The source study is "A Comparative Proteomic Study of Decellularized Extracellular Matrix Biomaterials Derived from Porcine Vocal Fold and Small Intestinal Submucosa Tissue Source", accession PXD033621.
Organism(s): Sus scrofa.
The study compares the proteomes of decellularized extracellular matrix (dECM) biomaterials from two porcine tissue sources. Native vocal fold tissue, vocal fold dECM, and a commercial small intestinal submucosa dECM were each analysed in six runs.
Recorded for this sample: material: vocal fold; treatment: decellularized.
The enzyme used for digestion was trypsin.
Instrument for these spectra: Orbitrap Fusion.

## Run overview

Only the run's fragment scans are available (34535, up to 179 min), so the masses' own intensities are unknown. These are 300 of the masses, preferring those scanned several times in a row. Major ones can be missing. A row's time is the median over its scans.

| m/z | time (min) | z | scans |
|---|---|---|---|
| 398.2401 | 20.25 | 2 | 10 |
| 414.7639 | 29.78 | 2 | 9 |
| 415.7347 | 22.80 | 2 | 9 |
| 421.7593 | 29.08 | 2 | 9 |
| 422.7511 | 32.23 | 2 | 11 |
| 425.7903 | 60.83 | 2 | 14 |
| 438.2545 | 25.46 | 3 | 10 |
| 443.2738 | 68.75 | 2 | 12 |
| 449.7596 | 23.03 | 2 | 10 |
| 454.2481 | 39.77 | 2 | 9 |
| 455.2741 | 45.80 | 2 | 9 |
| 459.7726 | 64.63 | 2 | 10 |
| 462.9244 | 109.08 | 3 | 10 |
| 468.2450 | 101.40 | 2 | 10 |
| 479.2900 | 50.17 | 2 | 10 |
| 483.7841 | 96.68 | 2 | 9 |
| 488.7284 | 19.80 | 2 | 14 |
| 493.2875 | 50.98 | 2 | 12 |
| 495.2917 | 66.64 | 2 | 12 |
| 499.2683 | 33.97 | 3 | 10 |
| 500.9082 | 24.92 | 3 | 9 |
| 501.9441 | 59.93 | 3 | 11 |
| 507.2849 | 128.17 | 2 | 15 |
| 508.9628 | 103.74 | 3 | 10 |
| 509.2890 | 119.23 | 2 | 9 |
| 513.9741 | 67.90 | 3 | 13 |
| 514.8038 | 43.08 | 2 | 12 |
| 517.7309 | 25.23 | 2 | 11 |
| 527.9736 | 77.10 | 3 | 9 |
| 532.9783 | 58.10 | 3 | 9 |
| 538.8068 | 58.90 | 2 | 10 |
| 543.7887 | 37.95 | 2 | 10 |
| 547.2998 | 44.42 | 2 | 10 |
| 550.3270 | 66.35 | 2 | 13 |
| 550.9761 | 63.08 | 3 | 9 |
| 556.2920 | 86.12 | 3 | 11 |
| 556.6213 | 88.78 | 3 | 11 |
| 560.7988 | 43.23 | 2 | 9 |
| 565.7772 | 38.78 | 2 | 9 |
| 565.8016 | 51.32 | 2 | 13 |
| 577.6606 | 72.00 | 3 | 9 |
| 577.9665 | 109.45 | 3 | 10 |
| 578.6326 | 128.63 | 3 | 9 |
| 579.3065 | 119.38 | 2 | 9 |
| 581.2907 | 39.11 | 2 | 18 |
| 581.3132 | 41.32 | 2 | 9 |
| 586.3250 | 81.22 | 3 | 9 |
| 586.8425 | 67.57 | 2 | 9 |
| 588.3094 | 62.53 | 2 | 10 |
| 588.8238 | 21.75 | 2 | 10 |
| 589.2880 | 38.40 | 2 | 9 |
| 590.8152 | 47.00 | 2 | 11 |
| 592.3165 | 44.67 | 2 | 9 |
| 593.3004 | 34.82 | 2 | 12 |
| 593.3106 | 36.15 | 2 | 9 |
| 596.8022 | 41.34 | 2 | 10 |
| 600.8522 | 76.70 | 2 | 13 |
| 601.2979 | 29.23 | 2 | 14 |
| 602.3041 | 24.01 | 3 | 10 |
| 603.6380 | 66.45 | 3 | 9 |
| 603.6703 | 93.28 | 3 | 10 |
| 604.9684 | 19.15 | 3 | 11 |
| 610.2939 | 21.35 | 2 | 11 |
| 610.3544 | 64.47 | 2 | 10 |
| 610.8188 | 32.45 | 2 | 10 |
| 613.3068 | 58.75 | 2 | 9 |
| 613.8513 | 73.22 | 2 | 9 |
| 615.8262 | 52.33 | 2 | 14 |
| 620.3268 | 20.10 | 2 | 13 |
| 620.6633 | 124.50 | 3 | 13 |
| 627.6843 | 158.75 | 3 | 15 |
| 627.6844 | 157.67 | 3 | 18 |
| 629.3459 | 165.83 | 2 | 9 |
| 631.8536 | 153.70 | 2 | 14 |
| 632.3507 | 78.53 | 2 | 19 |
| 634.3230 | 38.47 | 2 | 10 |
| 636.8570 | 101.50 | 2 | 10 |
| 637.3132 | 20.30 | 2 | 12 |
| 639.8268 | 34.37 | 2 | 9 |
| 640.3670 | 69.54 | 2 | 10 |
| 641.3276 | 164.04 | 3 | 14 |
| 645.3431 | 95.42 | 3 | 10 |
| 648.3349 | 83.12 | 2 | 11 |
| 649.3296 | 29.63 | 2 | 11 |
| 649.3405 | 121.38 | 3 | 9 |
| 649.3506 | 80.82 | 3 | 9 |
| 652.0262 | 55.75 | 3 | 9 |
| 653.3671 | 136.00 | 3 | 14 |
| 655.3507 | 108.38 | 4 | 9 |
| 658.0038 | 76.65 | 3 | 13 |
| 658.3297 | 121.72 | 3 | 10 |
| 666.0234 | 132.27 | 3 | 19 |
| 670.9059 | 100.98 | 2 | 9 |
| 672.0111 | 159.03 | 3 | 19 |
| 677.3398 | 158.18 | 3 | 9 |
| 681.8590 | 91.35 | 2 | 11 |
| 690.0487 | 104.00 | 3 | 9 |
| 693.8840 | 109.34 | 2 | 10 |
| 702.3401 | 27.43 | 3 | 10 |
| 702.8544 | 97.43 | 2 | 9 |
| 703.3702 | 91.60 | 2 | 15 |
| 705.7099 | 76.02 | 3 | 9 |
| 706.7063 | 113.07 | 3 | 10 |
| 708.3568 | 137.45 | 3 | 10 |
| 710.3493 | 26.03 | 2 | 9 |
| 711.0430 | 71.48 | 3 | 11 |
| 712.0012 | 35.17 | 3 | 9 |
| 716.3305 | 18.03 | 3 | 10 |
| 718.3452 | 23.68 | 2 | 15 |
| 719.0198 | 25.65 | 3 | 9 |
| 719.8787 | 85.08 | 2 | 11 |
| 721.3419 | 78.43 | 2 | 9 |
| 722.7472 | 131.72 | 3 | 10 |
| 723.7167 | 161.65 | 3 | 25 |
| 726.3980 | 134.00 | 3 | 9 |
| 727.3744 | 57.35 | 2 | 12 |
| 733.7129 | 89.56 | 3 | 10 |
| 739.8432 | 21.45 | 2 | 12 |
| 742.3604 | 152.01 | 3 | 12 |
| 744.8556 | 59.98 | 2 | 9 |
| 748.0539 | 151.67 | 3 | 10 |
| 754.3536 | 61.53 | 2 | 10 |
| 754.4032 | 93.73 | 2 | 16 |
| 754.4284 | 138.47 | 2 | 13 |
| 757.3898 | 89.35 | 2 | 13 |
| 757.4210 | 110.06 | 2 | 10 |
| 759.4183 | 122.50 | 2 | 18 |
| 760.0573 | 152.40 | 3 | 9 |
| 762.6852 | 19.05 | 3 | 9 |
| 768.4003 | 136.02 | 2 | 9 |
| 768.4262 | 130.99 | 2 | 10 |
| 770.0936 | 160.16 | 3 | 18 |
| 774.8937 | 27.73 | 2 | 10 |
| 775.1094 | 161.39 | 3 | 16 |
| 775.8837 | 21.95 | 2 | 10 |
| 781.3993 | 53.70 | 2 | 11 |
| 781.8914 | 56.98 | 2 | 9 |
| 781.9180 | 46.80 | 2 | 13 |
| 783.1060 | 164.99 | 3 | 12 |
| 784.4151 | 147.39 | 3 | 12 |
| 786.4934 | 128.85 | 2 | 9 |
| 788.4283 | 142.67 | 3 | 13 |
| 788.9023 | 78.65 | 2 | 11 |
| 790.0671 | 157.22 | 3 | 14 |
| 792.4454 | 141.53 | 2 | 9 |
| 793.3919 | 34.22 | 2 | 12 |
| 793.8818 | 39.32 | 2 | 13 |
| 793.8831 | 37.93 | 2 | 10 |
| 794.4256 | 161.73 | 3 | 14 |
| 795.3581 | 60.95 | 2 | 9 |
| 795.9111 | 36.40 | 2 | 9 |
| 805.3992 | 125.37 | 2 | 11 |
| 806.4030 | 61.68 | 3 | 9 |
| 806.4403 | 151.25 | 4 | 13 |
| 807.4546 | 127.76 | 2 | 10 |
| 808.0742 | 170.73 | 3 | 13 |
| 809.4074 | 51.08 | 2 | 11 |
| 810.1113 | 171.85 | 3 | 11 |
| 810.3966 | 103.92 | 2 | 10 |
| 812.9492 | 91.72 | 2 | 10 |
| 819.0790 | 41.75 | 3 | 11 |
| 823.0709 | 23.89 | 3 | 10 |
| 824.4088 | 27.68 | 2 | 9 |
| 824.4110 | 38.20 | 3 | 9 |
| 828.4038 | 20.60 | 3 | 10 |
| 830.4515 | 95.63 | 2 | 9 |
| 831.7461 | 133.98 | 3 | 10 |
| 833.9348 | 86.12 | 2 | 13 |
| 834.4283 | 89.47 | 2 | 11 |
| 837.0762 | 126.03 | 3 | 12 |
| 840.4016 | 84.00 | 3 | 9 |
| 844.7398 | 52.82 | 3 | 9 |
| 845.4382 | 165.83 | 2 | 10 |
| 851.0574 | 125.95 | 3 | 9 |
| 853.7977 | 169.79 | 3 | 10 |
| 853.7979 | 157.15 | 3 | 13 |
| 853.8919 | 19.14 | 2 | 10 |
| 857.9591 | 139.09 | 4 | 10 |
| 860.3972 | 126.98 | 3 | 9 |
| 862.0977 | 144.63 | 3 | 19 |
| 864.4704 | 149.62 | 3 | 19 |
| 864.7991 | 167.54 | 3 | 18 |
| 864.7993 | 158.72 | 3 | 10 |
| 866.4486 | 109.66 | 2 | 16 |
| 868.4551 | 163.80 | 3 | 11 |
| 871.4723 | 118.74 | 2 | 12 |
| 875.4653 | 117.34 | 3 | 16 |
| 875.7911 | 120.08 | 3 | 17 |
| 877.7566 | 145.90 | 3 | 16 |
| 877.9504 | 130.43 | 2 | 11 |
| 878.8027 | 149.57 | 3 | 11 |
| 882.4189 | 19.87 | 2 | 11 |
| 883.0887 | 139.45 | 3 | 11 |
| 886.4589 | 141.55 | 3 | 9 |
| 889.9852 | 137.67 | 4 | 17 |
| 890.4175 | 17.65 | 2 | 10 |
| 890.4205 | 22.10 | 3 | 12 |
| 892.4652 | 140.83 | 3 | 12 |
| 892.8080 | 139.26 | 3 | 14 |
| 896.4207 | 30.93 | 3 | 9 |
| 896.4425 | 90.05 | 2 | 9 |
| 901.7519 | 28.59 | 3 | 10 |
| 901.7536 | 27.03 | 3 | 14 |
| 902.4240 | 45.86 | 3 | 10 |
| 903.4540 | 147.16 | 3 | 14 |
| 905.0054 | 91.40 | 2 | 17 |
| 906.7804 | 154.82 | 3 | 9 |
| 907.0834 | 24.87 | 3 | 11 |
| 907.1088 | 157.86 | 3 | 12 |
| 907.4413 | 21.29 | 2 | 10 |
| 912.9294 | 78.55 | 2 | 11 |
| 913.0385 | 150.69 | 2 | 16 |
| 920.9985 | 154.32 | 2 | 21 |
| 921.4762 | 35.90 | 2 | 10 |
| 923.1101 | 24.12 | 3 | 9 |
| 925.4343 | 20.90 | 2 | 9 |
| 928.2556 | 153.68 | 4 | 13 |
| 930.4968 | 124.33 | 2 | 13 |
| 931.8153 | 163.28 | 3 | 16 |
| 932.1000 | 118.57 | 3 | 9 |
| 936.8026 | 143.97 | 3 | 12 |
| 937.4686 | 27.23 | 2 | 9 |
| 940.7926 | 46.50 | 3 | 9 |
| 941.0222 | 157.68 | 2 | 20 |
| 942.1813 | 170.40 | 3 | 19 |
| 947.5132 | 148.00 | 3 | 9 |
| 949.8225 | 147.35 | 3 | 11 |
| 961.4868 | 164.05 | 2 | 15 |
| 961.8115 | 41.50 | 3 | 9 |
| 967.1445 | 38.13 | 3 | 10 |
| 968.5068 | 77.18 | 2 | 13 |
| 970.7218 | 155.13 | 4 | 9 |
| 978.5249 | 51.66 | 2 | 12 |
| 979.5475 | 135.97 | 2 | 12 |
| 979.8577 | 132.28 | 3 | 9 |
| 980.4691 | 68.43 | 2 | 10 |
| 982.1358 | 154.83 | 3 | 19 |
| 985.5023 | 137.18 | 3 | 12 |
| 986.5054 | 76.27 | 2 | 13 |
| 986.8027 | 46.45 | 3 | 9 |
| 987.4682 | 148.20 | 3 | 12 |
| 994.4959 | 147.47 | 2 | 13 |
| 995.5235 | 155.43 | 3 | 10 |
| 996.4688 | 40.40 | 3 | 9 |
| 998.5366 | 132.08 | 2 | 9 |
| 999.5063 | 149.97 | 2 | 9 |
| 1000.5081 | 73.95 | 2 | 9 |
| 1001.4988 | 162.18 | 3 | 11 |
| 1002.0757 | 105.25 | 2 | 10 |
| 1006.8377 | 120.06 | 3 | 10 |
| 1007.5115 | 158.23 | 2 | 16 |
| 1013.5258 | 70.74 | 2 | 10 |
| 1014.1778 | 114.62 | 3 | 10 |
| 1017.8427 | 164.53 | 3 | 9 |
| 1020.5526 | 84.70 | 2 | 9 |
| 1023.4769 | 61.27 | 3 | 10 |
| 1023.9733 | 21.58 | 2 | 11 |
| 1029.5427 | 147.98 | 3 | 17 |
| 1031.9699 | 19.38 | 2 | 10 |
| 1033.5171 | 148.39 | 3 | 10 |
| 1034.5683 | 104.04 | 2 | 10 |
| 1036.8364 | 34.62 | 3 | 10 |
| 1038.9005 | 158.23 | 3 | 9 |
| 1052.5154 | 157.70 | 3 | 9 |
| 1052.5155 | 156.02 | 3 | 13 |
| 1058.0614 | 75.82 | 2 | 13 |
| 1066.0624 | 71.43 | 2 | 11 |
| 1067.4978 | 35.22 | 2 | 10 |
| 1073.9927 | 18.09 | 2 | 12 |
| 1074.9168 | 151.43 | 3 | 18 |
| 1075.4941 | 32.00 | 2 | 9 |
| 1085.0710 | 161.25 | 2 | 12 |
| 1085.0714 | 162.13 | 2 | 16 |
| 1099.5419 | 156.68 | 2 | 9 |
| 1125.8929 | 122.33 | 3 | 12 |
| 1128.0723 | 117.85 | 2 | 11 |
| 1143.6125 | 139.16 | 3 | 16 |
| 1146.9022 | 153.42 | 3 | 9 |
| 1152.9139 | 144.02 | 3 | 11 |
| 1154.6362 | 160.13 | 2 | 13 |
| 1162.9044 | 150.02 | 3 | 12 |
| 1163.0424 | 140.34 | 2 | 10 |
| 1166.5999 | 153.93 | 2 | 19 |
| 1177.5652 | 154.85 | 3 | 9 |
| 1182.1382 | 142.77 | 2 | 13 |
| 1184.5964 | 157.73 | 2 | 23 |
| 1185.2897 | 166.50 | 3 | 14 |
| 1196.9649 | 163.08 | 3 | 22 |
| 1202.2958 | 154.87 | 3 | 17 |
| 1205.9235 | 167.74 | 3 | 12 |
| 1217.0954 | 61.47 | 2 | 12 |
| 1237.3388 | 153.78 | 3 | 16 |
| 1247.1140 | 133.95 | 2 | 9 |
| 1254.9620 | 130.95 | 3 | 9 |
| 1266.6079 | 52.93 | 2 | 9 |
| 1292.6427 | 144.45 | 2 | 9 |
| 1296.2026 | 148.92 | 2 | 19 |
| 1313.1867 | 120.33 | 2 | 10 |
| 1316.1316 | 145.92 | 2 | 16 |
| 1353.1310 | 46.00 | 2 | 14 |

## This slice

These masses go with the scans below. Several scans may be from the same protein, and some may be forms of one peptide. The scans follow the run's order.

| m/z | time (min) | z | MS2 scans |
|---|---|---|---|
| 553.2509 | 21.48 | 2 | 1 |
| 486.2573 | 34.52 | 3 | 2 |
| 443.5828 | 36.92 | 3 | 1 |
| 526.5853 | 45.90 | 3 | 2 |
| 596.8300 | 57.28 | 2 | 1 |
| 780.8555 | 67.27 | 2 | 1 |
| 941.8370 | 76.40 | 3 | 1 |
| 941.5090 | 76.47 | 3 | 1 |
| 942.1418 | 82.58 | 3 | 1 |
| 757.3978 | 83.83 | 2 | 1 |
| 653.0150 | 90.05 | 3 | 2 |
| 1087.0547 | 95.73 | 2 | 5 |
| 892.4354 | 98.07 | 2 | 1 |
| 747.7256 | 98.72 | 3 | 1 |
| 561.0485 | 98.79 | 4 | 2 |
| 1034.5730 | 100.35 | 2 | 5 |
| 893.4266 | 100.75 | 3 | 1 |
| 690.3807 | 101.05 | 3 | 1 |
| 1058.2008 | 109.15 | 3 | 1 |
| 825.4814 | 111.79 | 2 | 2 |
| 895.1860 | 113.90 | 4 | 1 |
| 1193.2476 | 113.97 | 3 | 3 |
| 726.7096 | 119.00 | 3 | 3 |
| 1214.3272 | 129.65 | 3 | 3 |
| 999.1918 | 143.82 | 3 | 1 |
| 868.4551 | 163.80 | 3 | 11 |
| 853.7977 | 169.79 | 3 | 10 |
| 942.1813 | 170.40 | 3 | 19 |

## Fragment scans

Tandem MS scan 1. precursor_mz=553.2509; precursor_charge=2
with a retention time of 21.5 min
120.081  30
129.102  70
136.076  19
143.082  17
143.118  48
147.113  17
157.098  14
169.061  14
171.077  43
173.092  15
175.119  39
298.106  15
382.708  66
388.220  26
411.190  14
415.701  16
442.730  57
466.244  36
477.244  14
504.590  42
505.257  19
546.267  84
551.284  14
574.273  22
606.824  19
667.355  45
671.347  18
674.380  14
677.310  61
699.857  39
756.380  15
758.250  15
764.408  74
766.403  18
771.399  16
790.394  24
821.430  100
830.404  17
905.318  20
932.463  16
Top hit: EGELMGAQDR
Confidence: good
Source protein: Lamin-B2 (A0A8D1BXB3)
Peaks accounted for: y5 = 546.27, y6 = 677.31, y1 = 175.12, y7 = 790.39, b3-H2O = 298.11, b4-H2O = 411.19, b2-H2O = 169.06

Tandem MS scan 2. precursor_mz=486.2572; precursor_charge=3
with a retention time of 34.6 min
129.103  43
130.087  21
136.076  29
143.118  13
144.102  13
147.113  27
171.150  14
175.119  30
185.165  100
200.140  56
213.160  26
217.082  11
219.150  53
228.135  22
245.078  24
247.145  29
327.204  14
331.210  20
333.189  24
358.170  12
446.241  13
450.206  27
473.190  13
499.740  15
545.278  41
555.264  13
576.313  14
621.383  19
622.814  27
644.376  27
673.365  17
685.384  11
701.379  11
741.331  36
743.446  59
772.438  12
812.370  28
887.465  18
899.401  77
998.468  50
Top hit: VIFVVSAGENHER
Confidence: firm
Source protein: Collagen alpha-5(VI) chain (COL6A5, A0A8D1H7U8)
Peaks accounted for: a2 = 185.17, y8 = 899.40, y9 = 998.47, y6 = 741.33, y1 = 175.12, y7 = 812.37, y8 2+ = 450.21, y11 2+ = 622.81, b2 = 213.16, y9 2+ = 499.74, y4 = 555.26

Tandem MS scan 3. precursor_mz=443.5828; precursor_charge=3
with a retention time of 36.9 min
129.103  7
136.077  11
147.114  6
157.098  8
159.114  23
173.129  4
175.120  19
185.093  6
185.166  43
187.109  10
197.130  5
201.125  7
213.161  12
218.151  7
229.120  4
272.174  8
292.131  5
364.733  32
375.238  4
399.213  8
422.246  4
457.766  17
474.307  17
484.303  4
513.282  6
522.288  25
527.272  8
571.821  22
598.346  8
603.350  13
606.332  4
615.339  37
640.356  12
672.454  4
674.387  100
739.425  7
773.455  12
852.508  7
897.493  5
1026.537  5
Top hit: VSVEADINGLRR
Confidence: firm
Source protein: Keratin, type I cytoskeletal 17 (LOC100737113, A0A8D0RIM4) (or a close relative)
Peaks accounted for: y11 2+ = 615.34, y6 2+ = 364.73, y9 2+ = 522.29, a2 = 159.11, y10 2+ = 571.82, y1 = 175.12, y8 2+ = 457.77, b2 = 187.11, y5-NH3 = 598.35, int(VE-CO) = 201.13, y9-H2O 2+ = 513.28, y8-NH3 = 897.49, y9-NH3 = 1026.54, y11-H2O 2+ = 606.33, y4-NH3 = 484.30, int(VE) = 229.12, y7 2+ = 422.25
Apparently also in the isolation window: LVAEVSLR, 2+, precursor 443.77. Ions: b2 = 213.16, y3 = 375.24, y4 = 474.31, y5 = 603.35, y6 = 674.39, y7 = 773.46

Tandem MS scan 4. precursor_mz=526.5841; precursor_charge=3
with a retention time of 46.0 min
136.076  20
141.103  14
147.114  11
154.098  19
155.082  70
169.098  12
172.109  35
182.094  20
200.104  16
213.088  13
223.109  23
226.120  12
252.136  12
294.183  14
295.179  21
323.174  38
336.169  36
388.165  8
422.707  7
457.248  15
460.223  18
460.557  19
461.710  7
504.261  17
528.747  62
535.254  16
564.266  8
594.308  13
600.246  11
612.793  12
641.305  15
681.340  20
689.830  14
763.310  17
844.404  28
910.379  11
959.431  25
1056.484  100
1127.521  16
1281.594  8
Top hit: QAPGPAPDYSHYFK
Confidence: firm
Source protein: Keratin, type I cytoskeletal 17 (LOC100737113, A0A8D0RIM4) (or a close relative)
Peaks accounted for: y8 = 1056.48, int(PG) = 155.08, y8 2+ = 528.75, int(APGP) = 323.17, b4-H2O = 336.17, a2 = 172.11, y6 = 844.40, y7 = 959.43, b2-H2O = 182.09, imm Y = 136.08, y5 = 681.34, y12 3+ isotope = 460.56, y12 3+ = 460.22, int(PDYSHY) = 763.31, b6-H2O = 504.26, b2 = 200.10, int(PGPAPD) = 535.25, y9 = 1127.52, y3 = 457.25, y11 2+ = 641.31, y12 2+ = 689.83, int(AP-CO) = 141.10, y2 = 294.18, y4 = 594.31, int(PD) = 213.09, int(AP) = 169.10, int(APG) = 226.12, y10 2+ = 612.79, int(PGP) = 252.14, y1 = 147.11, int(PDYSH) = 600.25, int(YSH) = 388.17, y9 2+ = 564.27, y11 = 1281.59, y6 2+ = 422.71

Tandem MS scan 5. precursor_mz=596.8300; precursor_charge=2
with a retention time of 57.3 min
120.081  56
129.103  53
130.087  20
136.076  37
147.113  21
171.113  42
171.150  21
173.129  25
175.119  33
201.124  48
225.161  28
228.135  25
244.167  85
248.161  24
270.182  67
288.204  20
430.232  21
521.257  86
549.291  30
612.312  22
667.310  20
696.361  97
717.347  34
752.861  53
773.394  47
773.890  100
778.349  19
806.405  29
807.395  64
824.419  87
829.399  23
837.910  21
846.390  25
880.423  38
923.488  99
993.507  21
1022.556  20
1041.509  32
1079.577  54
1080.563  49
Top hit: IGVVQFSDVTK
Confidence: firm
Source protein: Collagen alpha-5(VI) chain (COL6A5, A0A8D1H7U8)
Peaks accounted for: y8 = 923.49, y6 = 696.36, y7 = 824.42, b3 = 270.18, y7-NH3 = 807.40, imm F = 120.08, y10 = 1079.58, y1-H2O = 129.10, int(VT) = 201.12, b2 = 171.11, y5 = 549.29, y7-H2O = 806.41, int(VQ) = 228.14, int(VT-CO) = 173.13, y2 = 248.16, y1 = 147.11, y9 = 1022.56, y1-NH3 = 130.09

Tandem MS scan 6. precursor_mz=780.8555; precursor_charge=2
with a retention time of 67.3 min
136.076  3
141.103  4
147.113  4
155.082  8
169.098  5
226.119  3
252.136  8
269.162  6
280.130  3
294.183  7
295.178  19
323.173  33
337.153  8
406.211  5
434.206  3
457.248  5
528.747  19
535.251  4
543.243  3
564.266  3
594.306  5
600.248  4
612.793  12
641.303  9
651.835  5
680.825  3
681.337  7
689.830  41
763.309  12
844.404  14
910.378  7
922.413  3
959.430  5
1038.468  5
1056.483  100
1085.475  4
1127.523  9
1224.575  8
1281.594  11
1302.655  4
Compared with scan 4, the neutral mass is about 17.03 Da lighter. The peaks in common include scan 4's y8, y8 2+, y9, y9 2+, y10 2+, y11, y11 2+ and y12 2+.
Top hit: [-17.0265]-QAPGPAPDYSHYFK
Confidence: firm
Source protein: Keratin, type I cytoskeletal 17 (LOC100737113, A0A8D0RIM4) (or a close relative)
Peaks accounted for: y8 = 1056.48, y12 2+ = 689.83, int(APGP) = 323.17, y8 2+ = 528.75, y6 = 844.40, y10 2+ = 612.79, int(PDYSHY) = 763.31, y11 = 1281.59, y9 = 1127.52, y11 2+ = 641.30, b4 = 337.15, y10 = 1224.58, a2 = 155.08, a3 = 252.14, y5 = 681.34, y2 = 294.18, y4 = 594.31, y3 = 457.25, y7 = 959.43, a5 = 406.21, int(AP) = 169.10, y8-H2O = 1038.47, int(PDYSH) = 600.25, y1 = 147.11, int(PGPAPD) = 535.25, int(AP-CO) = 141.10, y9 2+ = 564.27, b3 = 280.13, b5 = 434.21, y12-H2O 2+ = 680.83, int(APG) = 226.12, imm Y = 136.08

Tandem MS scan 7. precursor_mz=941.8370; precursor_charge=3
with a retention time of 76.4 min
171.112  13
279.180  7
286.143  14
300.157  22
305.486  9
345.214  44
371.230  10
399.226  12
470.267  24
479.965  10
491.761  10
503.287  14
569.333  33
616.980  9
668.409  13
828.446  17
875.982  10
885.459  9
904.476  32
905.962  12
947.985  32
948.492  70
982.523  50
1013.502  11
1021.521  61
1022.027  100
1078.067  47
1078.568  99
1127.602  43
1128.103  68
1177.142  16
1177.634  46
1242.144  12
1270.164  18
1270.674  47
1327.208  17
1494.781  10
Top hit: AVLGEVVLFSGTRPASQQPGPEVSAPTK as its M+1 isotope
Confidence: tentative
Not ruled out: AVLGEVVLFSGTRPASQ[+0.9840]QPGPEVSAPTK (speculative); AVLGEVVLFSGTRPASQQ[+0.9840]PGPEVSAPTK (speculative)
Source protein: valine--tRNA ligase (A0A8D1LAQ7), if the peptide is right
Peaks accounted for, assuming the first: y20 2+ isotope = 1022.03, y21 2+ isotope = 1078.57, y19 2+ isotope = 948.49, y22 2+ isotope = 1128.10, y20 2+ = 1021.52, y10 = 982.52, y25 2+ isotope = 1270.67, y21 2+ = 1078.07, y23 2+ isotope = 1177.63, y3 = 345.21, y22 2+ = 1127.60, b6 = 569.33, y19 2+ = 947.99, y18 2+ = 904.48, b5 = 470.27, int(LGE) = 300.16, y25 2+ = 1270.16, y8 = 828.45, y23 2+ = 1177.14, int(GEV) = 286.14, y5 = 503.29, b7 = 668.41, b2 = 171.11, y4-NH3 = 399.23, y10 2+ = 491.76, y9 = 885.46

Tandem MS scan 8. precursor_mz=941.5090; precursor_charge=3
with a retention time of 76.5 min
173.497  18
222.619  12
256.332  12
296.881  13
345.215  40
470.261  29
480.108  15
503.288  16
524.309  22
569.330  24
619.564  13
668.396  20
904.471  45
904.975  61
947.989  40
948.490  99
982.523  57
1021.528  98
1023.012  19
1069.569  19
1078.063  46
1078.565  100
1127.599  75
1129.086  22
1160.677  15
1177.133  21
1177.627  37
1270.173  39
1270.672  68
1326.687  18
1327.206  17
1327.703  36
Top hit: AVLGEVVLFSGTRPASQQPGPEVSAPTK
Confidence: good
Source protein: valine--tRNA ligase (A0A8D1LAQ7)
Peaks accounted for: y21 2+ isotope = 1078.57, y20 2+ = 1021.53, y22 2+ = 1127.60, y25 2+ isotope = 1270.67, y18 2+ isotope = 904.98, y10 = 982.52, y21 2+ = 1078.06, y18 2+ = 904.47, y19 2+ = 947.99, y3 = 345.22, y25 2+ = 1270.17, y23 2+ isotope = 1177.63, b5 = 470.26, b6 = 569.33, y23 2+ = 1177.13, b7 = 668.40, y5 = 503.29

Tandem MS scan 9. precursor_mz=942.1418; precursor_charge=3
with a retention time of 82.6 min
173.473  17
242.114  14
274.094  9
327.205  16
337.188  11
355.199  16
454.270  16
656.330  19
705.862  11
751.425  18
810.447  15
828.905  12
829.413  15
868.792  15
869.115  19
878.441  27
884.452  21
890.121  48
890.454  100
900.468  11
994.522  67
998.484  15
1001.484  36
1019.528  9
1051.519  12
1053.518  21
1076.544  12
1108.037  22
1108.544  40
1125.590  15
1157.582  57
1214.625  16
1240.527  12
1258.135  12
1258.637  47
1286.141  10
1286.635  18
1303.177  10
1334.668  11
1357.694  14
Top hit: GVPGSIVNVSSM[+15.9949]VSHVTYPGLAAYSSTK
Confidence: good
Source protein: Carbonyl reductase [NADPH] 2 (CBR2, Q29529)
Peaks accounted for: y10 = 994.52, y11 = 1157.58, y12 = 1258.64, y21 2+ isotope = 1108.54, y19 2+ = 1001.48, y21 2+ = 1108.04, y6 = 656.33, y25 2+ isotope = 1286.64, int(IVN) = 327.21, int(PGSI) = 355.20, int(PGS) = 242.11, y13 = 1357.69, b22-NH3 2+ = 1076.54, y26 2+ = 1334.67, y25 2+ = 1286.14

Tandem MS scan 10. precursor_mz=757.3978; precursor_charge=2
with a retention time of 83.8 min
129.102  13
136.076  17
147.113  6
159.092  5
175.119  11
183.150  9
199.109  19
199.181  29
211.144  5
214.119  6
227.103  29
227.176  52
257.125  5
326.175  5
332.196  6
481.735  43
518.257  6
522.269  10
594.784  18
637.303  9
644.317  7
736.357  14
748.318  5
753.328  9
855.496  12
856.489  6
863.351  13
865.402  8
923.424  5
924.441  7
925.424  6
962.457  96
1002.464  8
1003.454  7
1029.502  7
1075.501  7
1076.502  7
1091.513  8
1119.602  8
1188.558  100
Top hit: LLVPEPEVDFEAR
Confidence: firm
Source protein: EMILIN-2 (EMILIN2, A0A8D0UAQ4)
Peaks accounted for: y10 = 1188.56, y8 = 962.46, b2 = 227.18, y8 2+ = 481.74, a2 = 199.18, int(PE) = 227.10, int(PE-CO) = 199.11, y10 2+ = 594.78, y6 = 736.36, y1 = 175.12, y4 = 522.27, y5 = 637.30, y7 = 865.40, y9 = 1091.51, y11 2+ = 644.32

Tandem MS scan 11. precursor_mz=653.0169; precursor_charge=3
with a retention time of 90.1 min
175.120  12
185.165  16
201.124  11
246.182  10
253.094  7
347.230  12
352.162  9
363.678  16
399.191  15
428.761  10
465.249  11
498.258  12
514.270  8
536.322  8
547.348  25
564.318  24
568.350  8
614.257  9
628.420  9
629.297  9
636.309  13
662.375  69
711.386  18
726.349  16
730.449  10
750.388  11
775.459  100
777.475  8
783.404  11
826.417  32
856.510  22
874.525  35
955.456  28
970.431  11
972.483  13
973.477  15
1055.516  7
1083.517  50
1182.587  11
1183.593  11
Top hit: LVDHVFDEQVIDSLTVK
Confidence: firm
Source protein: Dolichyl-diphosphooligosaccharide--protein glycosyltransferase subunit 1 (RPN1, Q9GMB0)
Peaks accounted for: y7 = 775.46, y6 = 662.38, b9 = 1083.52, y8 = 874.53, b7 = 826.42, b8 = 955.46, y5 = 547.35, b5 = 564.32, y8-H2O = 856.51, b6 = 711.39, a2 = 185.17, y3 = 347.23, b4 = 465.25, b10 isotope = 1183.59, b10 = 1182.59, int(SL) = 201.12, y8-H2O 2+ = 428.76, y2 = 246.18, int(VDH) = 352.16, a5 = 536.32, int(DH) = 253.09, a9 = 1055.52

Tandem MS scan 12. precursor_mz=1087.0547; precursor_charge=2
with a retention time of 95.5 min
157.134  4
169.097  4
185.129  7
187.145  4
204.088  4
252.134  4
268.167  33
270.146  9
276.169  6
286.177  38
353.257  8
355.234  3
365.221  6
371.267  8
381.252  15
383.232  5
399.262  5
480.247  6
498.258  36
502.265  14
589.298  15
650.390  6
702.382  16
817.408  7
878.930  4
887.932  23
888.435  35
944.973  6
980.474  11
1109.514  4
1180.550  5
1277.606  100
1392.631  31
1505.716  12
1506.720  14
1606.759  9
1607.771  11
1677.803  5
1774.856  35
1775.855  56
Top hit: LATLPATLDPAEYDISPETR
Confidence: firm
Source protein: NADH dehydrogenase [ubiquinone] 1 beta subcomplex subunit 4 (NDUFB4, A0A8D1I4J9)
Peaks accounted for: y11 = 1277.61, y16 isotope = 1775.86, b3 = 286.18, int(PATLD) = 498.26, y16 = 1774.86, y16 2+ isotope = 888.44, b3-H2O = 268.17, y12 = 1392.63, y16 2+ = 887.93, y6 = 702.38, b4-H2O = 381.25, y5 = 589.30, y4 = 502.27, y13 isotope = 1506.72, y13 = 1505.72, y14 isotope = 1607.77, y8 = 980.47, y14 = 1606.76, int(PAT) = 270.15, a4 = 371.27, b2 = 185.13, y7 = 817.41, y2 = 276.17, b7-H2O = 650.39, y15 = 1677.80, b4 = 399.26, int(ATLP) = 383.23, y10 = 1180.55, y16-H2O 2+ = 878.93, a2 = 157.13, y9 = 1109.51, int(PA) = 169.10, int(PAT-H2O) = 252.13

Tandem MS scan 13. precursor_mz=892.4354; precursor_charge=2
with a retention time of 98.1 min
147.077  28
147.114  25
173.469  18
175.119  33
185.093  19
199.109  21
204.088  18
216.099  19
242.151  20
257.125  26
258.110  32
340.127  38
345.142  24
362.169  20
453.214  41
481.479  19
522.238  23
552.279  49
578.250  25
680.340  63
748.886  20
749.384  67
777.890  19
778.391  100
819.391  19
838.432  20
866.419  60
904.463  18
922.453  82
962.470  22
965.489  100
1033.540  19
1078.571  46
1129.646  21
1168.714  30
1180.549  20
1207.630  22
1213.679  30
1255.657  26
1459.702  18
Top hit: SHDIVQWVLQTDSQQ
Confidence: firm
Source protein: Leucine-rich repeat-containing protein 59 (A0A4X1U0J7)
Peaks accounted for: b8 = 965.49, b6 = 680.34, b7 = 866.42, b5 = 552.28, b9 = 1078.57, b4 = 453.21, b3 = 340.13, y2-NH3 = 258.11, y1 = 147.08, y2-H2O = 257.13, y5 = 578.25, y3-NH3 = 345.14, int(LQ) = 242.15, y3 = 362.17, y7 = 819.39, int(SQ) = 216.10

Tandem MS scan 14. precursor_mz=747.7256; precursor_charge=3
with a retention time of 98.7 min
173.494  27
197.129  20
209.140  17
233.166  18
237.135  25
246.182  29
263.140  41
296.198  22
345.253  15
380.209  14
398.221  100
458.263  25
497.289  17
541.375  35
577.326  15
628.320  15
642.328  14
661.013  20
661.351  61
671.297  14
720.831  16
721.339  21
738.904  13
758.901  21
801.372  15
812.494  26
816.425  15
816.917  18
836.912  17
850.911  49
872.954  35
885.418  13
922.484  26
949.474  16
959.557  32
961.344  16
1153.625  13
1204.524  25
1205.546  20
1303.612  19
Top hit: FLHVLDTFDGHFDGVPVVVK
Confidence: firm
Source protein: Inter-alpha-trypsin inhibitor heavy chain H2 (ITIH2, O02668)
Peaks accounted for: b3 = 398.22, b15 2+ = 850.91, y16 2+ = 872.95, y5 = 541.38, y9 = 959.56, y2 = 246.18, y17 2+ = 922.48, y8 = 812.49, int(HV) = 237.14, int(VPV) = 296.20, y14 2+ = 758.90, int(VP) = 197.13, y18 3+ = 661.01, a2 = 233.17, int(HV-CO) = 209.14, b4 = 497.29, b14 2+ = 801.37, y11 2+ = 577.33, y3 = 345.25, b3-H2O = 380.21, y11 = 1153.63

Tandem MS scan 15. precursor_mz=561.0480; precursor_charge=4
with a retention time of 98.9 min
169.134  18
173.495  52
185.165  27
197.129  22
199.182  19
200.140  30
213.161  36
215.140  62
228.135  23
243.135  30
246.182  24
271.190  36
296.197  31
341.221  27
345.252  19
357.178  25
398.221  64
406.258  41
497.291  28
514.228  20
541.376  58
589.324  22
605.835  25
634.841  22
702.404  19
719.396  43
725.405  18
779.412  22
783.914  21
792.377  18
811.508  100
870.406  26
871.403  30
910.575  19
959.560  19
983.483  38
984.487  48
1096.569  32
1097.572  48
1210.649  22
The same neutral mass as scan 14, at another charge and at about the same time. The peaks in common include scan 14's b3, b4, y2, y3, y5 and y9.
Top hit: FLHVLDTFDGHFDGVPVVVK
Confidence: good
Source protein: Inter-alpha-trypsin inhibitor heavy chain H2 (ITIH2, O02668)
Peaks accounted for: b3 = 398.22, y5 = 541.38, y5 2+ = 271.19, int(VPV) = 296.20, b4 = 497.29, y2 = 246.18, y12 2+ = 634.84, y3 = 345.25, y9 = 959.56, b6 = 725.41, b14-H2O 2+ = 792.38

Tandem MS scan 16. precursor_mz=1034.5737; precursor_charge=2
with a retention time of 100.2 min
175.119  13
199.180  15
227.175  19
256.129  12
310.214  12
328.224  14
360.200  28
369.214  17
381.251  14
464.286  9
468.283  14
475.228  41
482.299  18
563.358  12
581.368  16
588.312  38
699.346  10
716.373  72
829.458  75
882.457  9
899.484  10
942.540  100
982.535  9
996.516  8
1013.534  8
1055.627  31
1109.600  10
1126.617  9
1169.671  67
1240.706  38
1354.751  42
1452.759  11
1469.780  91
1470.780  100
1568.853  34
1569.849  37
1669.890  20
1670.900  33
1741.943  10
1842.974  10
Top hit: ILTATVDNANILLQIDNAR
Confidence: firm
Source protein: Keratin, type I cytoskeletal 17 (LOC100737113, A0A8D0RIM4) (or a close relative)
Peaks accounted for: y8 = 942.54, y13 isotope = 1470.78, y13 = 1469.78, y7 = 829.46, y6 = 716.37, y10 = 1169.67, y12 = 1354.75, y4 = 475.23, y5 = 588.31, y11 = 1240.71, y14 isotope = 1569.85, y14 = 1568.85, y15 isotope = 1670.90, y9 = 1055.63, y3 = 360.20, y15 = 1669.89, b2 = 227.18, b5-H2O = 482.30, b6-H2O = 581.37, a2 = 199.18, b4-H2O = 381.25, b3 = 328.22, y1 = 175.12, b3-H2O = 310.21, y13-NH3 = 1452.76, b9 = 899.48, y6-NH3 = 699.35, b9-NH3 = 882.46, b11 = 1126.62, b10 = 1013.53

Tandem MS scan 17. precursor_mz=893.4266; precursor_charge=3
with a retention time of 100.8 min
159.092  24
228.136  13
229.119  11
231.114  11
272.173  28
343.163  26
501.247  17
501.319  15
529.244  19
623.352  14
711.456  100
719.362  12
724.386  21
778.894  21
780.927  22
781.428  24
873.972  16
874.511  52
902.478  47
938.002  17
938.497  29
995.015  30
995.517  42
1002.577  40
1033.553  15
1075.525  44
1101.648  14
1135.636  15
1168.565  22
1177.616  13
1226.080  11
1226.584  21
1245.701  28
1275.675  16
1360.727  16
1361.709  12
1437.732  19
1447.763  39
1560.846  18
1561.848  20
Top hit: GGLDWC[+58.0055]NAGWLSDGSVQYPITKPR
Confidence: firm
Source protein: Hyaluronan and proteoglycan link protein 1 (HAPLN1, P10859)
Peaks accounted for: y6 = 711.46, y16 2+ = 902.48, y19 2+ = 1075.53, y18 2+ isotope = 995.52, y8 = 1002.58, y13 = 1447.76, y18 2+ = 995.02, y17 2+ isotope = 938.50, y2 = 272.17, y11 = 1245.70, b4 = 343.16, y14 2+ isotope = 781.43, imm W = 159.09, y20 2+ = 1168.57, y14 2+ = 780.93, y21 2+ isotope = 1226.58, y13 2+ = 724.39, y14 isotope = 1561.85, b5 = 529.24, y14 = 1560.85, a5 = 501.25, y17 2+ = 938.00, y12 = 1360.73, y15 2+ = 873.97, y4 = 501.32, y9 = 1101.65, y11 2+ = 623.35, b3 = 228.14, int(LD) = 229.12, y21 2+ = 1226.08

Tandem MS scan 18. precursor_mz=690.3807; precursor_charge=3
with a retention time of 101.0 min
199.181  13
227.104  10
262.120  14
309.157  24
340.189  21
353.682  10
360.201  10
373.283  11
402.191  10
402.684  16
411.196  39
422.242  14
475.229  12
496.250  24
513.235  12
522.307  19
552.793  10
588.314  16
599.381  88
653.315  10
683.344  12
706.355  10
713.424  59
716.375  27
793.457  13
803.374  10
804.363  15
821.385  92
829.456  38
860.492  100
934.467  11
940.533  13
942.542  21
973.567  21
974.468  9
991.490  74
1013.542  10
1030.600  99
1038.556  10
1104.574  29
Top hit: ILTATVDNAN[+0.9840]ILLQIDNAR
Confidence: tentative
Not ruled out: ILTATVDN[+0.9840]ANILLQIDNAR (speculative); ILTATVDNANILLQIDNAR as its M+1 isotope (speculative)
Source protein: Keratin, type I cytoskeletal 17 (LOC100737113, A0A8D0RIM4) (or a close relative)
Peaks accounted for, assuming the first: b6 = 599.38, y7 = 829.46, y6 = 716.38, y8 = 942.54, y5 = 588.31, a2 = 199.18, y4 = 475.23, y3 = 360.20

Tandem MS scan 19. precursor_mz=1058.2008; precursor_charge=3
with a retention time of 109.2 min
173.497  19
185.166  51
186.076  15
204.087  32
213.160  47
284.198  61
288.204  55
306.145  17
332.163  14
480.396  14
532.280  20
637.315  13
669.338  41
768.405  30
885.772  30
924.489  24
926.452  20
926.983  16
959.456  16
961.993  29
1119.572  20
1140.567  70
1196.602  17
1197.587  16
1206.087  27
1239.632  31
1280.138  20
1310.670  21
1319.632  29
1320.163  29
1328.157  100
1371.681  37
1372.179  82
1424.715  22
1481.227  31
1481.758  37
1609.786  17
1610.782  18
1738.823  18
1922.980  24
Top hit: LVAFSPFSSSQVALENANAVSEGVVHEDLR
Confidence: firm
Source protein: Nucleolar protein 56 (NOP56, A0A8D1UG99)
Peaks accounted for: y25 2+ = 1328.16, y26 2+ isotope = 1372.18, y10 = 1140.57, b3 = 284.20, y2 = 288.20, a2 = 185.17, b2 = 213.16, y5 = 669.34, y26 2+ = 1371.68, y11 = 1239.63, y6 = 768.41, y25-NH3 2+ = 1319.63, y18 2+ = 961.99, y23 2+ = 1206.09, y8 = 924.49, y18 = 1922.98, y13 = 1424.72, y12 = 1310.67, y4 = 532.28, y17 2+ = 926.45, y15 isotope = 1610.78, y16 = 1738.82, int(AFS) = 306.15, y15 = 1609.79, y23-NH3 2+ = 1197.59, int(FSP) = 332.16

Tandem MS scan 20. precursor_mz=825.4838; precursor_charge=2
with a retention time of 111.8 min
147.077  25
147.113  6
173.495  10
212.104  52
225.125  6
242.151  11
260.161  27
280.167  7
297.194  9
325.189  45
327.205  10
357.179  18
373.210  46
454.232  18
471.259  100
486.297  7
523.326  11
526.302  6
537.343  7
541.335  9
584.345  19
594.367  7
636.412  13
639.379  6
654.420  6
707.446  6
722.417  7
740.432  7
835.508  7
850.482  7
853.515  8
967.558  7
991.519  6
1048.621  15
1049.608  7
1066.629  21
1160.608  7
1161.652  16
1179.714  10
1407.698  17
Top hit: none found

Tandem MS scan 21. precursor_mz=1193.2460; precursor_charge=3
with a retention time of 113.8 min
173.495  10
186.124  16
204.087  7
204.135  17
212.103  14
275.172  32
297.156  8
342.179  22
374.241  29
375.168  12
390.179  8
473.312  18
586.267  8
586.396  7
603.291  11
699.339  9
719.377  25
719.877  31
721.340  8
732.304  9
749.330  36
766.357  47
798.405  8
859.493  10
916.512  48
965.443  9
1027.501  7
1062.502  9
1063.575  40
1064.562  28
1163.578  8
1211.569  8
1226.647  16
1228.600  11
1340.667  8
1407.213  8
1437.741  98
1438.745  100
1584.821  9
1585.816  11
Top hit: NVQFNYPQASVTDVTQNSFPNYFGGSEIVVAGK
Confidence: firm
Source protein: Inter-alpha-trypsin inhibitor heavy chain H2 (ITIH2, O02668)
Peaks accounted for: y14 isotope = 1438.75, y14 = 1437.74, y10 = 916.51, b6 = 766.36, y11 = 1063.58, b6-NH3 = 749.33, y3 = 275.17, y14 2+ isotope = 719.88, y4 = 374.24, y14 2+ = 719.38, b3 = 342.18, y5 = 473.31, y2 = 204.14, y12 = 1226.65, a2 = 186.12, int(PN) = 212.10, int(NYP) = 375.17, y15 isotope = 1585.82, b5 = 603.29, y9 = 859.49, b9 = 1062.50, y15 = 1584.82, b5-NH3 = 586.27, int(PQA) = 297.16, int(QFN) = 390.18, y6 = 586.40

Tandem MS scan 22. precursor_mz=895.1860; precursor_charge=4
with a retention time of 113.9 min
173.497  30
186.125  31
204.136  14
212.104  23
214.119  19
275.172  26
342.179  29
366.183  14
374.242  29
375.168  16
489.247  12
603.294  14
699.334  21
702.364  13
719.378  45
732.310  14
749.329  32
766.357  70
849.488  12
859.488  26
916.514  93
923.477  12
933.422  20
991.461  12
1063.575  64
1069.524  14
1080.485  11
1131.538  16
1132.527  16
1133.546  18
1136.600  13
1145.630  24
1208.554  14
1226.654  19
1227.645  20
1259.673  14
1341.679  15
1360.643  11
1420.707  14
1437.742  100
Same neutral mass as scan 21, at another charge and at about the same time. Recurring here: that scan's y3, y4, y9, y10, y11, y12, y14 and y14 2+.
Top hit: NVQFNYPQASVTDVTQNSFPNYFGGSEIVVAGK
Confidence: good
Source protein: Inter-alpha-trypsin inhibitor heavy chain H2 (ITIH2, O02668)
Peaks accounted for: y14 = 1437.74, y10 = 916.51, b6 = 766.36, y11 = 1063.58, y14 2+ = 719.38, b6-NH3 = 749.33, a2 = 186.13, b3 = 342.18, y4 = 374.24, y9 = 859.49, y3 = 275.17, int(PN) = 212.10, y12 = 1226.65, b2 = 214.12, int(NYP) = 375.17, b10-NH3 = 1132.53, b10-H2O = 1131.54, b5 = 603.29, y14-NH3 = 1420.71, y2 = 204.14, b4 = 489.25, b8 = 991.46

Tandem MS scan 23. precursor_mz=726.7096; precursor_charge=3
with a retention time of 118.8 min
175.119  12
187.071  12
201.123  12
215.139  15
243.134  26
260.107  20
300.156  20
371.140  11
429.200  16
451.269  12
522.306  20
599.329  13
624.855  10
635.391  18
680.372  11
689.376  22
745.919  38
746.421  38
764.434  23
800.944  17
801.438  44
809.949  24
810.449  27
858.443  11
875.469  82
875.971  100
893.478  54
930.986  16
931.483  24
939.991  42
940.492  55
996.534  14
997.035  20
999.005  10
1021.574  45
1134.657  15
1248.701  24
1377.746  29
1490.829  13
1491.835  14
Top hit: ADLEMQIENLKEELAYLR
Confidence: firm
Source protein: Keratin, type I cytoskeletal 17 (LOC100737113, A0A8D0RIM4) (or a close relative)
Peaks accounted for: y14 2+ isotope = 875.97, y14 2+ = 875.47, y15 2+ isotope = 940.49, y7 = 893.48, y8 = 1021.57, y13-NH3 2+ = 801.44, y15 2+ = 939.99, y6-H2O = 746.42, y12 2+ = 745.92, y11 = 1377.75, y13 2+ isotope = 810.45, int(LE) = 243.13, y13 2+ = 809.95, y15-NH3 2+ = 931.48, y10 = 1248.70, y6 = 764.43, y11 2+ = 689.38, int(MQ) = 260.11, b3 = 300.16, y4 = 522.31, y16 2+ isotope = 997.04, y5 = 635.39, y13-H2O 2+ = 800.94, b4 = 429.20, y15-H2O 2+ = 930.99, int(LE-CO) = 215.14, y9 = 1134.66, y12 isotope = 1491.84, y16 2+ = 996.53, y12 = 1490.83, y3 = 451.27, y1 = 175.12, b2 = 187.07, y11-H2O 2+ = 680.37, y10 2+ = 624.86

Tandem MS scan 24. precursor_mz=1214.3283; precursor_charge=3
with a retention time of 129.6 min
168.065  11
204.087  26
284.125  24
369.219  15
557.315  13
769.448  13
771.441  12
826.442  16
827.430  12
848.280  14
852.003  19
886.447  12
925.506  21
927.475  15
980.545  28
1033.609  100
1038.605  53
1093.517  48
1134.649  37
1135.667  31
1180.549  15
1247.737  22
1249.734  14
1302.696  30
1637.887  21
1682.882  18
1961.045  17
Top hit: VPATPVGFGVIPEGFVNPGETTGGLLTPPLHEILSK
Confidence: good
Source protein: EMI domain-containing protein (A0A8D1WEG5)
Peaks accounted for: y9 = 1033.61, b11 = 1038.61, y10 = 1134.65, b12 = 1135.67, y19 2+ = 980.55, int(PEG) = 284.13, y11 = 1247.74, b10 = 925.51, b9 = 826.44, b4 = 369.22

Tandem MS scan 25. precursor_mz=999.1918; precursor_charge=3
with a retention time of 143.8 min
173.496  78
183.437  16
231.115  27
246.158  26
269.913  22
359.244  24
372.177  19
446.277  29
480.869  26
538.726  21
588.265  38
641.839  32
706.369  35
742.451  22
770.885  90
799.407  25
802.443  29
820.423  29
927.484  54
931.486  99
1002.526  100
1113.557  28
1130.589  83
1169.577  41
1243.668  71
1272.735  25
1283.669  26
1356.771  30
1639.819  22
Top hit: K[+58.0055]LEEQLQGGQIEEVILQAENELSLAR
Confidence: fair
Source protein: NADH dehydrogenase [ubiquinone] 1 alpha subcomplex subunit 5 (A0A8D0XSP9), if the peptide is right
Peaks accounted for: y9 = 1002.53, y8 = 931.49, b13 2+ = 770.89, y10 = 1130.59, y11 = 1243.67, b7 = 927.48, b10 = 1169.58, b12 2+ = 706.37, b11 2+ = 641.84, y12 = 1356.77, y7 = 802.44, y4 = 446.28, b14 2+ = 820.42, y10-NH3 = 1113.56, y2 = 246.16, b6 = 799.41, y3 = 359.24, b14 = 1639.82, int(LEE) = 372.18

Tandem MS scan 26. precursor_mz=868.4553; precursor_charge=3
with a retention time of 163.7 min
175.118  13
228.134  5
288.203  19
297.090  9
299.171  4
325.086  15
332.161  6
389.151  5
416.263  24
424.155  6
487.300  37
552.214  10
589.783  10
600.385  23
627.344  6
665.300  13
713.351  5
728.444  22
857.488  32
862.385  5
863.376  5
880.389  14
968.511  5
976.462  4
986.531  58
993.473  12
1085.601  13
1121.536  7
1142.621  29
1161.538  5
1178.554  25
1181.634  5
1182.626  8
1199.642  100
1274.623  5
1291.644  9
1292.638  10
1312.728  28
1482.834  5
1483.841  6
Top hit: YC[+58.0055]VQLSQIQGLIGGVEEQLAQLR
Confidence: firm
Source protein: Keratin, type I cytoskeletal 17 (LOC100737113, A0A8D0RIM4) (or a close relative)
Peaks accounted for: y11 = 1199.64, y8 = 986.53, y4 = 487.30, y7 = 857.49, y10 = 1142.62, y12 = 1312.73, b10 = 1178.55, y3 = 416.26, y5 = 600.39, y6 = 728.44, y2 = 288.20, b2 = 325.09, b7 = 880.39, y1 = 175.12, b5 = 665.30, y9 = 1085.60, b8 = 993.47, b11 isotope = 1292.64, b4 = 552.21, b11 = 1291.64, a2 = 297.09, y11-NH3 = 1182.63, b9 = 1121.54, y14 isotope = 1483.84, b3 = 424.16, b10-NH3 = 1161.54, b7-H2O = 862.39, int(C[+58.0055]VQ) = 389.15, y8-H2O = 968.51, y11-H2O = 1181.63, y14 = 1482.83, int(VQ) = 228.13, b11-NH3 = 1274.62, int(IQG) = 299.17

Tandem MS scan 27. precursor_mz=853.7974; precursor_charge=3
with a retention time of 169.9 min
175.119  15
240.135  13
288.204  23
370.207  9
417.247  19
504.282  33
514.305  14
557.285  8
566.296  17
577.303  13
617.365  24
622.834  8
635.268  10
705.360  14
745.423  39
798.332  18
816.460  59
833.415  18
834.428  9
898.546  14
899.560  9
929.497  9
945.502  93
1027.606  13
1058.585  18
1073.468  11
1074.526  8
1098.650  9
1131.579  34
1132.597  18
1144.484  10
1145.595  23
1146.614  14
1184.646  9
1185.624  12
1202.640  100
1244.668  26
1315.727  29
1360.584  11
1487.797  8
Top hit: YATQLQQIQGLIGSIEAQLSELR
Confidence: firm
Source protein: Keratin, type I cytoskeletal 14 (LOC100737113, A0A4X1UA21) (or a close relative)
Peaks accounted for: y11 = 1202.64, y8 = 945.50, y7 = 816.46, y6 = 745.42, b10 = 1131.58, y4 = 504.28, y12 = 1315.73, b11 = 1244.67, y5 = 617.37, y2 = 288.20, y3 = 417.25, b7 = 833.42, y9 = 1058.59, y1 = 175.12, b6 = 705.36, b5 = 577.30, y11-NH3 = 1185.62, int(QLQ) = 370.21

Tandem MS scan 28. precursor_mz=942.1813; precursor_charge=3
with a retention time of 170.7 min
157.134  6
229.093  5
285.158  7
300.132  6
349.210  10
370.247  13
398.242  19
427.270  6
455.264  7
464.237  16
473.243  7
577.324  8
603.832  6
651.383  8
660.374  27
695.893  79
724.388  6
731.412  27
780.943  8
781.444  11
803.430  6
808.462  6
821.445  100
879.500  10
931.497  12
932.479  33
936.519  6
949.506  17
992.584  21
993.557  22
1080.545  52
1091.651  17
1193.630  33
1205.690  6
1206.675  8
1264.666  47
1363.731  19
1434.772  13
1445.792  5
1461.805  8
Top hit: ALGGVGPVDLLVNNAAVALMQPFLDTTK
Confidence: firm
Source protein: Carbonyl reductase [NADPH] 2 (CBR2, Q29529)
Peaks accounted for: y7 = 821.45, y9 = 1080.55, y11 = 1264.67, y8-NH3 = 932.48, y10 = 1193.63, b11 = 992.58, y12 = 1363.73, b5 = 398.24, y8 = 949.51, b12 = 1091.65, y4 = 464.24, a5 = 370.25, y13 = 1434.77, y8-H2O = 931.50, y3 = 349.21, b10 = 879.50, b16 = 1461.81, b8 = 651.38, y5 = 577.32, b6 = 455.26, int(PFLD) = 473.24, parent-NH3 3+ = 936.52, y7-H2O = 803.43, a6 = 427.27, b13 = 1205.69, y6 = 724.39, int(NNA) = 300.13, a2 = 157.13, int(NN) = 229.09

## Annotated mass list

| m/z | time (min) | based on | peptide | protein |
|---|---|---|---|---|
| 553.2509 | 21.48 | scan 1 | EGELMGAQDR | Lamin-B2 (A0A8D1BXB3) |
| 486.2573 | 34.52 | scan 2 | VIFVVSAGENHER | COL6A5 |
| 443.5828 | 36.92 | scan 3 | VSVEADINGLRR | Keratin, type I cytoskeletal 17 (A0A8D0RIM4) (or a close relative) |
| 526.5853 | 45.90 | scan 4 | QAPGPAPDYSHYFK | Keratin, type I cytoskeletal 17 (A0A8D0RIM4) (or a close relative) |
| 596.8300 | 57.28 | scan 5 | IGVVQFSDVTK | COL6A5 |
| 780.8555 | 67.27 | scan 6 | [-17.0265]-QAPGPAPDYSHYFK | Keratin, type I cytoskeletal 17 (A0A8D0RIM4) (or a close relative) |
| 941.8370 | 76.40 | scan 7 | AVLGEVVLFSGTRPASQQPGPEVSAPTK as its M+1 isotope (only a guess) | valine--tRNA ligase (A0A8D1LAQ7), if the peptide is right |
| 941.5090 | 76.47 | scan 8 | AVLGEVVLFSGTRPASQQPGPEVSAPTK | valine--tRNA ligase (A0A8D1LAQ7) |
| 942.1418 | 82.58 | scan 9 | GVPGSIVNVSSM[+15.9949]VSHVTYPGLAAYSSTK | CBR2 |
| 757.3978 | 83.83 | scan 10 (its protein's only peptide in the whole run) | LLVPEPEVDFEAR | EMILIN2 (rests on one peptide) |
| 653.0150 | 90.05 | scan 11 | LVDHVFDEQVIDSLTVK | RPN1 |
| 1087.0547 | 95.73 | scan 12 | LATLPATLDPAEYDISPETR | NDUFB4 |
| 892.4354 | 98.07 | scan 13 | SHDIVQWVLQTDSQQ | Leucine-rich repeat-containing protein 59 (A0A4X1U0J7) |
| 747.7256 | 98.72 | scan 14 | FLHVLDTFDGHFDGVPVVVK | ITIH2 |
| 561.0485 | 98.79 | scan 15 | FLHVLDTFDGHFDGVPVVVK | ITIH2 |
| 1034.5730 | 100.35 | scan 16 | ILTATVDNANILLQIDNAR | Keratin, type I cytoskeletal 17 (A0A8D0RIM4) (or a close relative) |
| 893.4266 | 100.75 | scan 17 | GGLDWC[+58.0055]NAGWLSDGSVQYPITKPR | HAPLN1 |
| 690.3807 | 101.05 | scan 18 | ILTATVDNAN[+0.9840]ILLQIDNAR (modification uncertain) | Keratin, type I cytoskeletal 17 (A0A8D0RIM4) (or a close relative) |
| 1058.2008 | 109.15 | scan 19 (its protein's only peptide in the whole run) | LVAFSPFSSSQVALENANAVSEGVVHEDLR | NOP56 (rests on one peptide) |
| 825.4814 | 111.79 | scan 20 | unknown | - |
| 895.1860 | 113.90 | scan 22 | NVQFNYPQASVTDVTQNSFPNYFGGSEIVVAGK | ITIH2 |
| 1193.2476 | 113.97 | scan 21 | NVQFNYPQASVTDVTQNSFPNYFGGSEIVVAGK | ITIH2 |
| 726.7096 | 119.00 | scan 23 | ADLEMQIENLKEELAYLR | Keratin, type I cytoskeletal 17 (A0A8D0RIM4) (or a close relative) |
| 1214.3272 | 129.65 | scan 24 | VPATPVGFGVIPEGFVNPGETTGGLLTPPLHEILSK | EMI domain-containing protein (A0A8D1WEG5) |
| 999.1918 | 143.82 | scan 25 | K[+58.0055]LEEQLQGGQIEEVILQAENELSLAR (uncertain) | NADH dehydrogenase [ubiquinone] 1 alpha subcomplex subunit 5 (A0A8D0XSP9), if the peptide is right |
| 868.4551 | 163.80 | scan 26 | YC[+58.0055]VQLSQIQGLIGGVEEQLAQLR | Keratin, type I cytoskeletal 17 (A0A8D0RIM4) (or a close relative) |
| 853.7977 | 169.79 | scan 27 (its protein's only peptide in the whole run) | YATQLQQIQGLIGSIEAQLSELR | Keratin, type I cytoskeletal 14 (A0A4X1UA21) (or a close relative) (rests on one peptide) |
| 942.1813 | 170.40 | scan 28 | ALGGVGPVDLLVNNAAVALMQPFLDTTK | CBR2 |

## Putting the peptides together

- Scans 2 and 5: 2 peptides of Collagen alpha-5(VI) chain (COL6A5, A0A8D1H7U8). These scans cover residues 662-672 and 2073-2085 of its 2593 residues.
- Scans 3, 4, 6, 16, 18, 23 and 26: 5 peptides of Keratin, type I cytoskeletal 17 (LOC100737113, A0A8D0RIM4). These scans cover residues 186-199, 208-226, 244-255, 265-282 and 398-420 of its 503 residues.
- Scans 9 and 28: 2 peptides of Carbonyl reductase [NADPH] 2 (CBR2, Q29529). These scans cover residues 70-97 and 126-153 of its 244 residues.
- Scans 14, 15, 21 and 22: 2 peptides of Inter-alpha-trypsin inhibitor heavy chain H2 (ITIH2, O02668). These scans cover residues 212-231 and 489-521 of its 935 residues.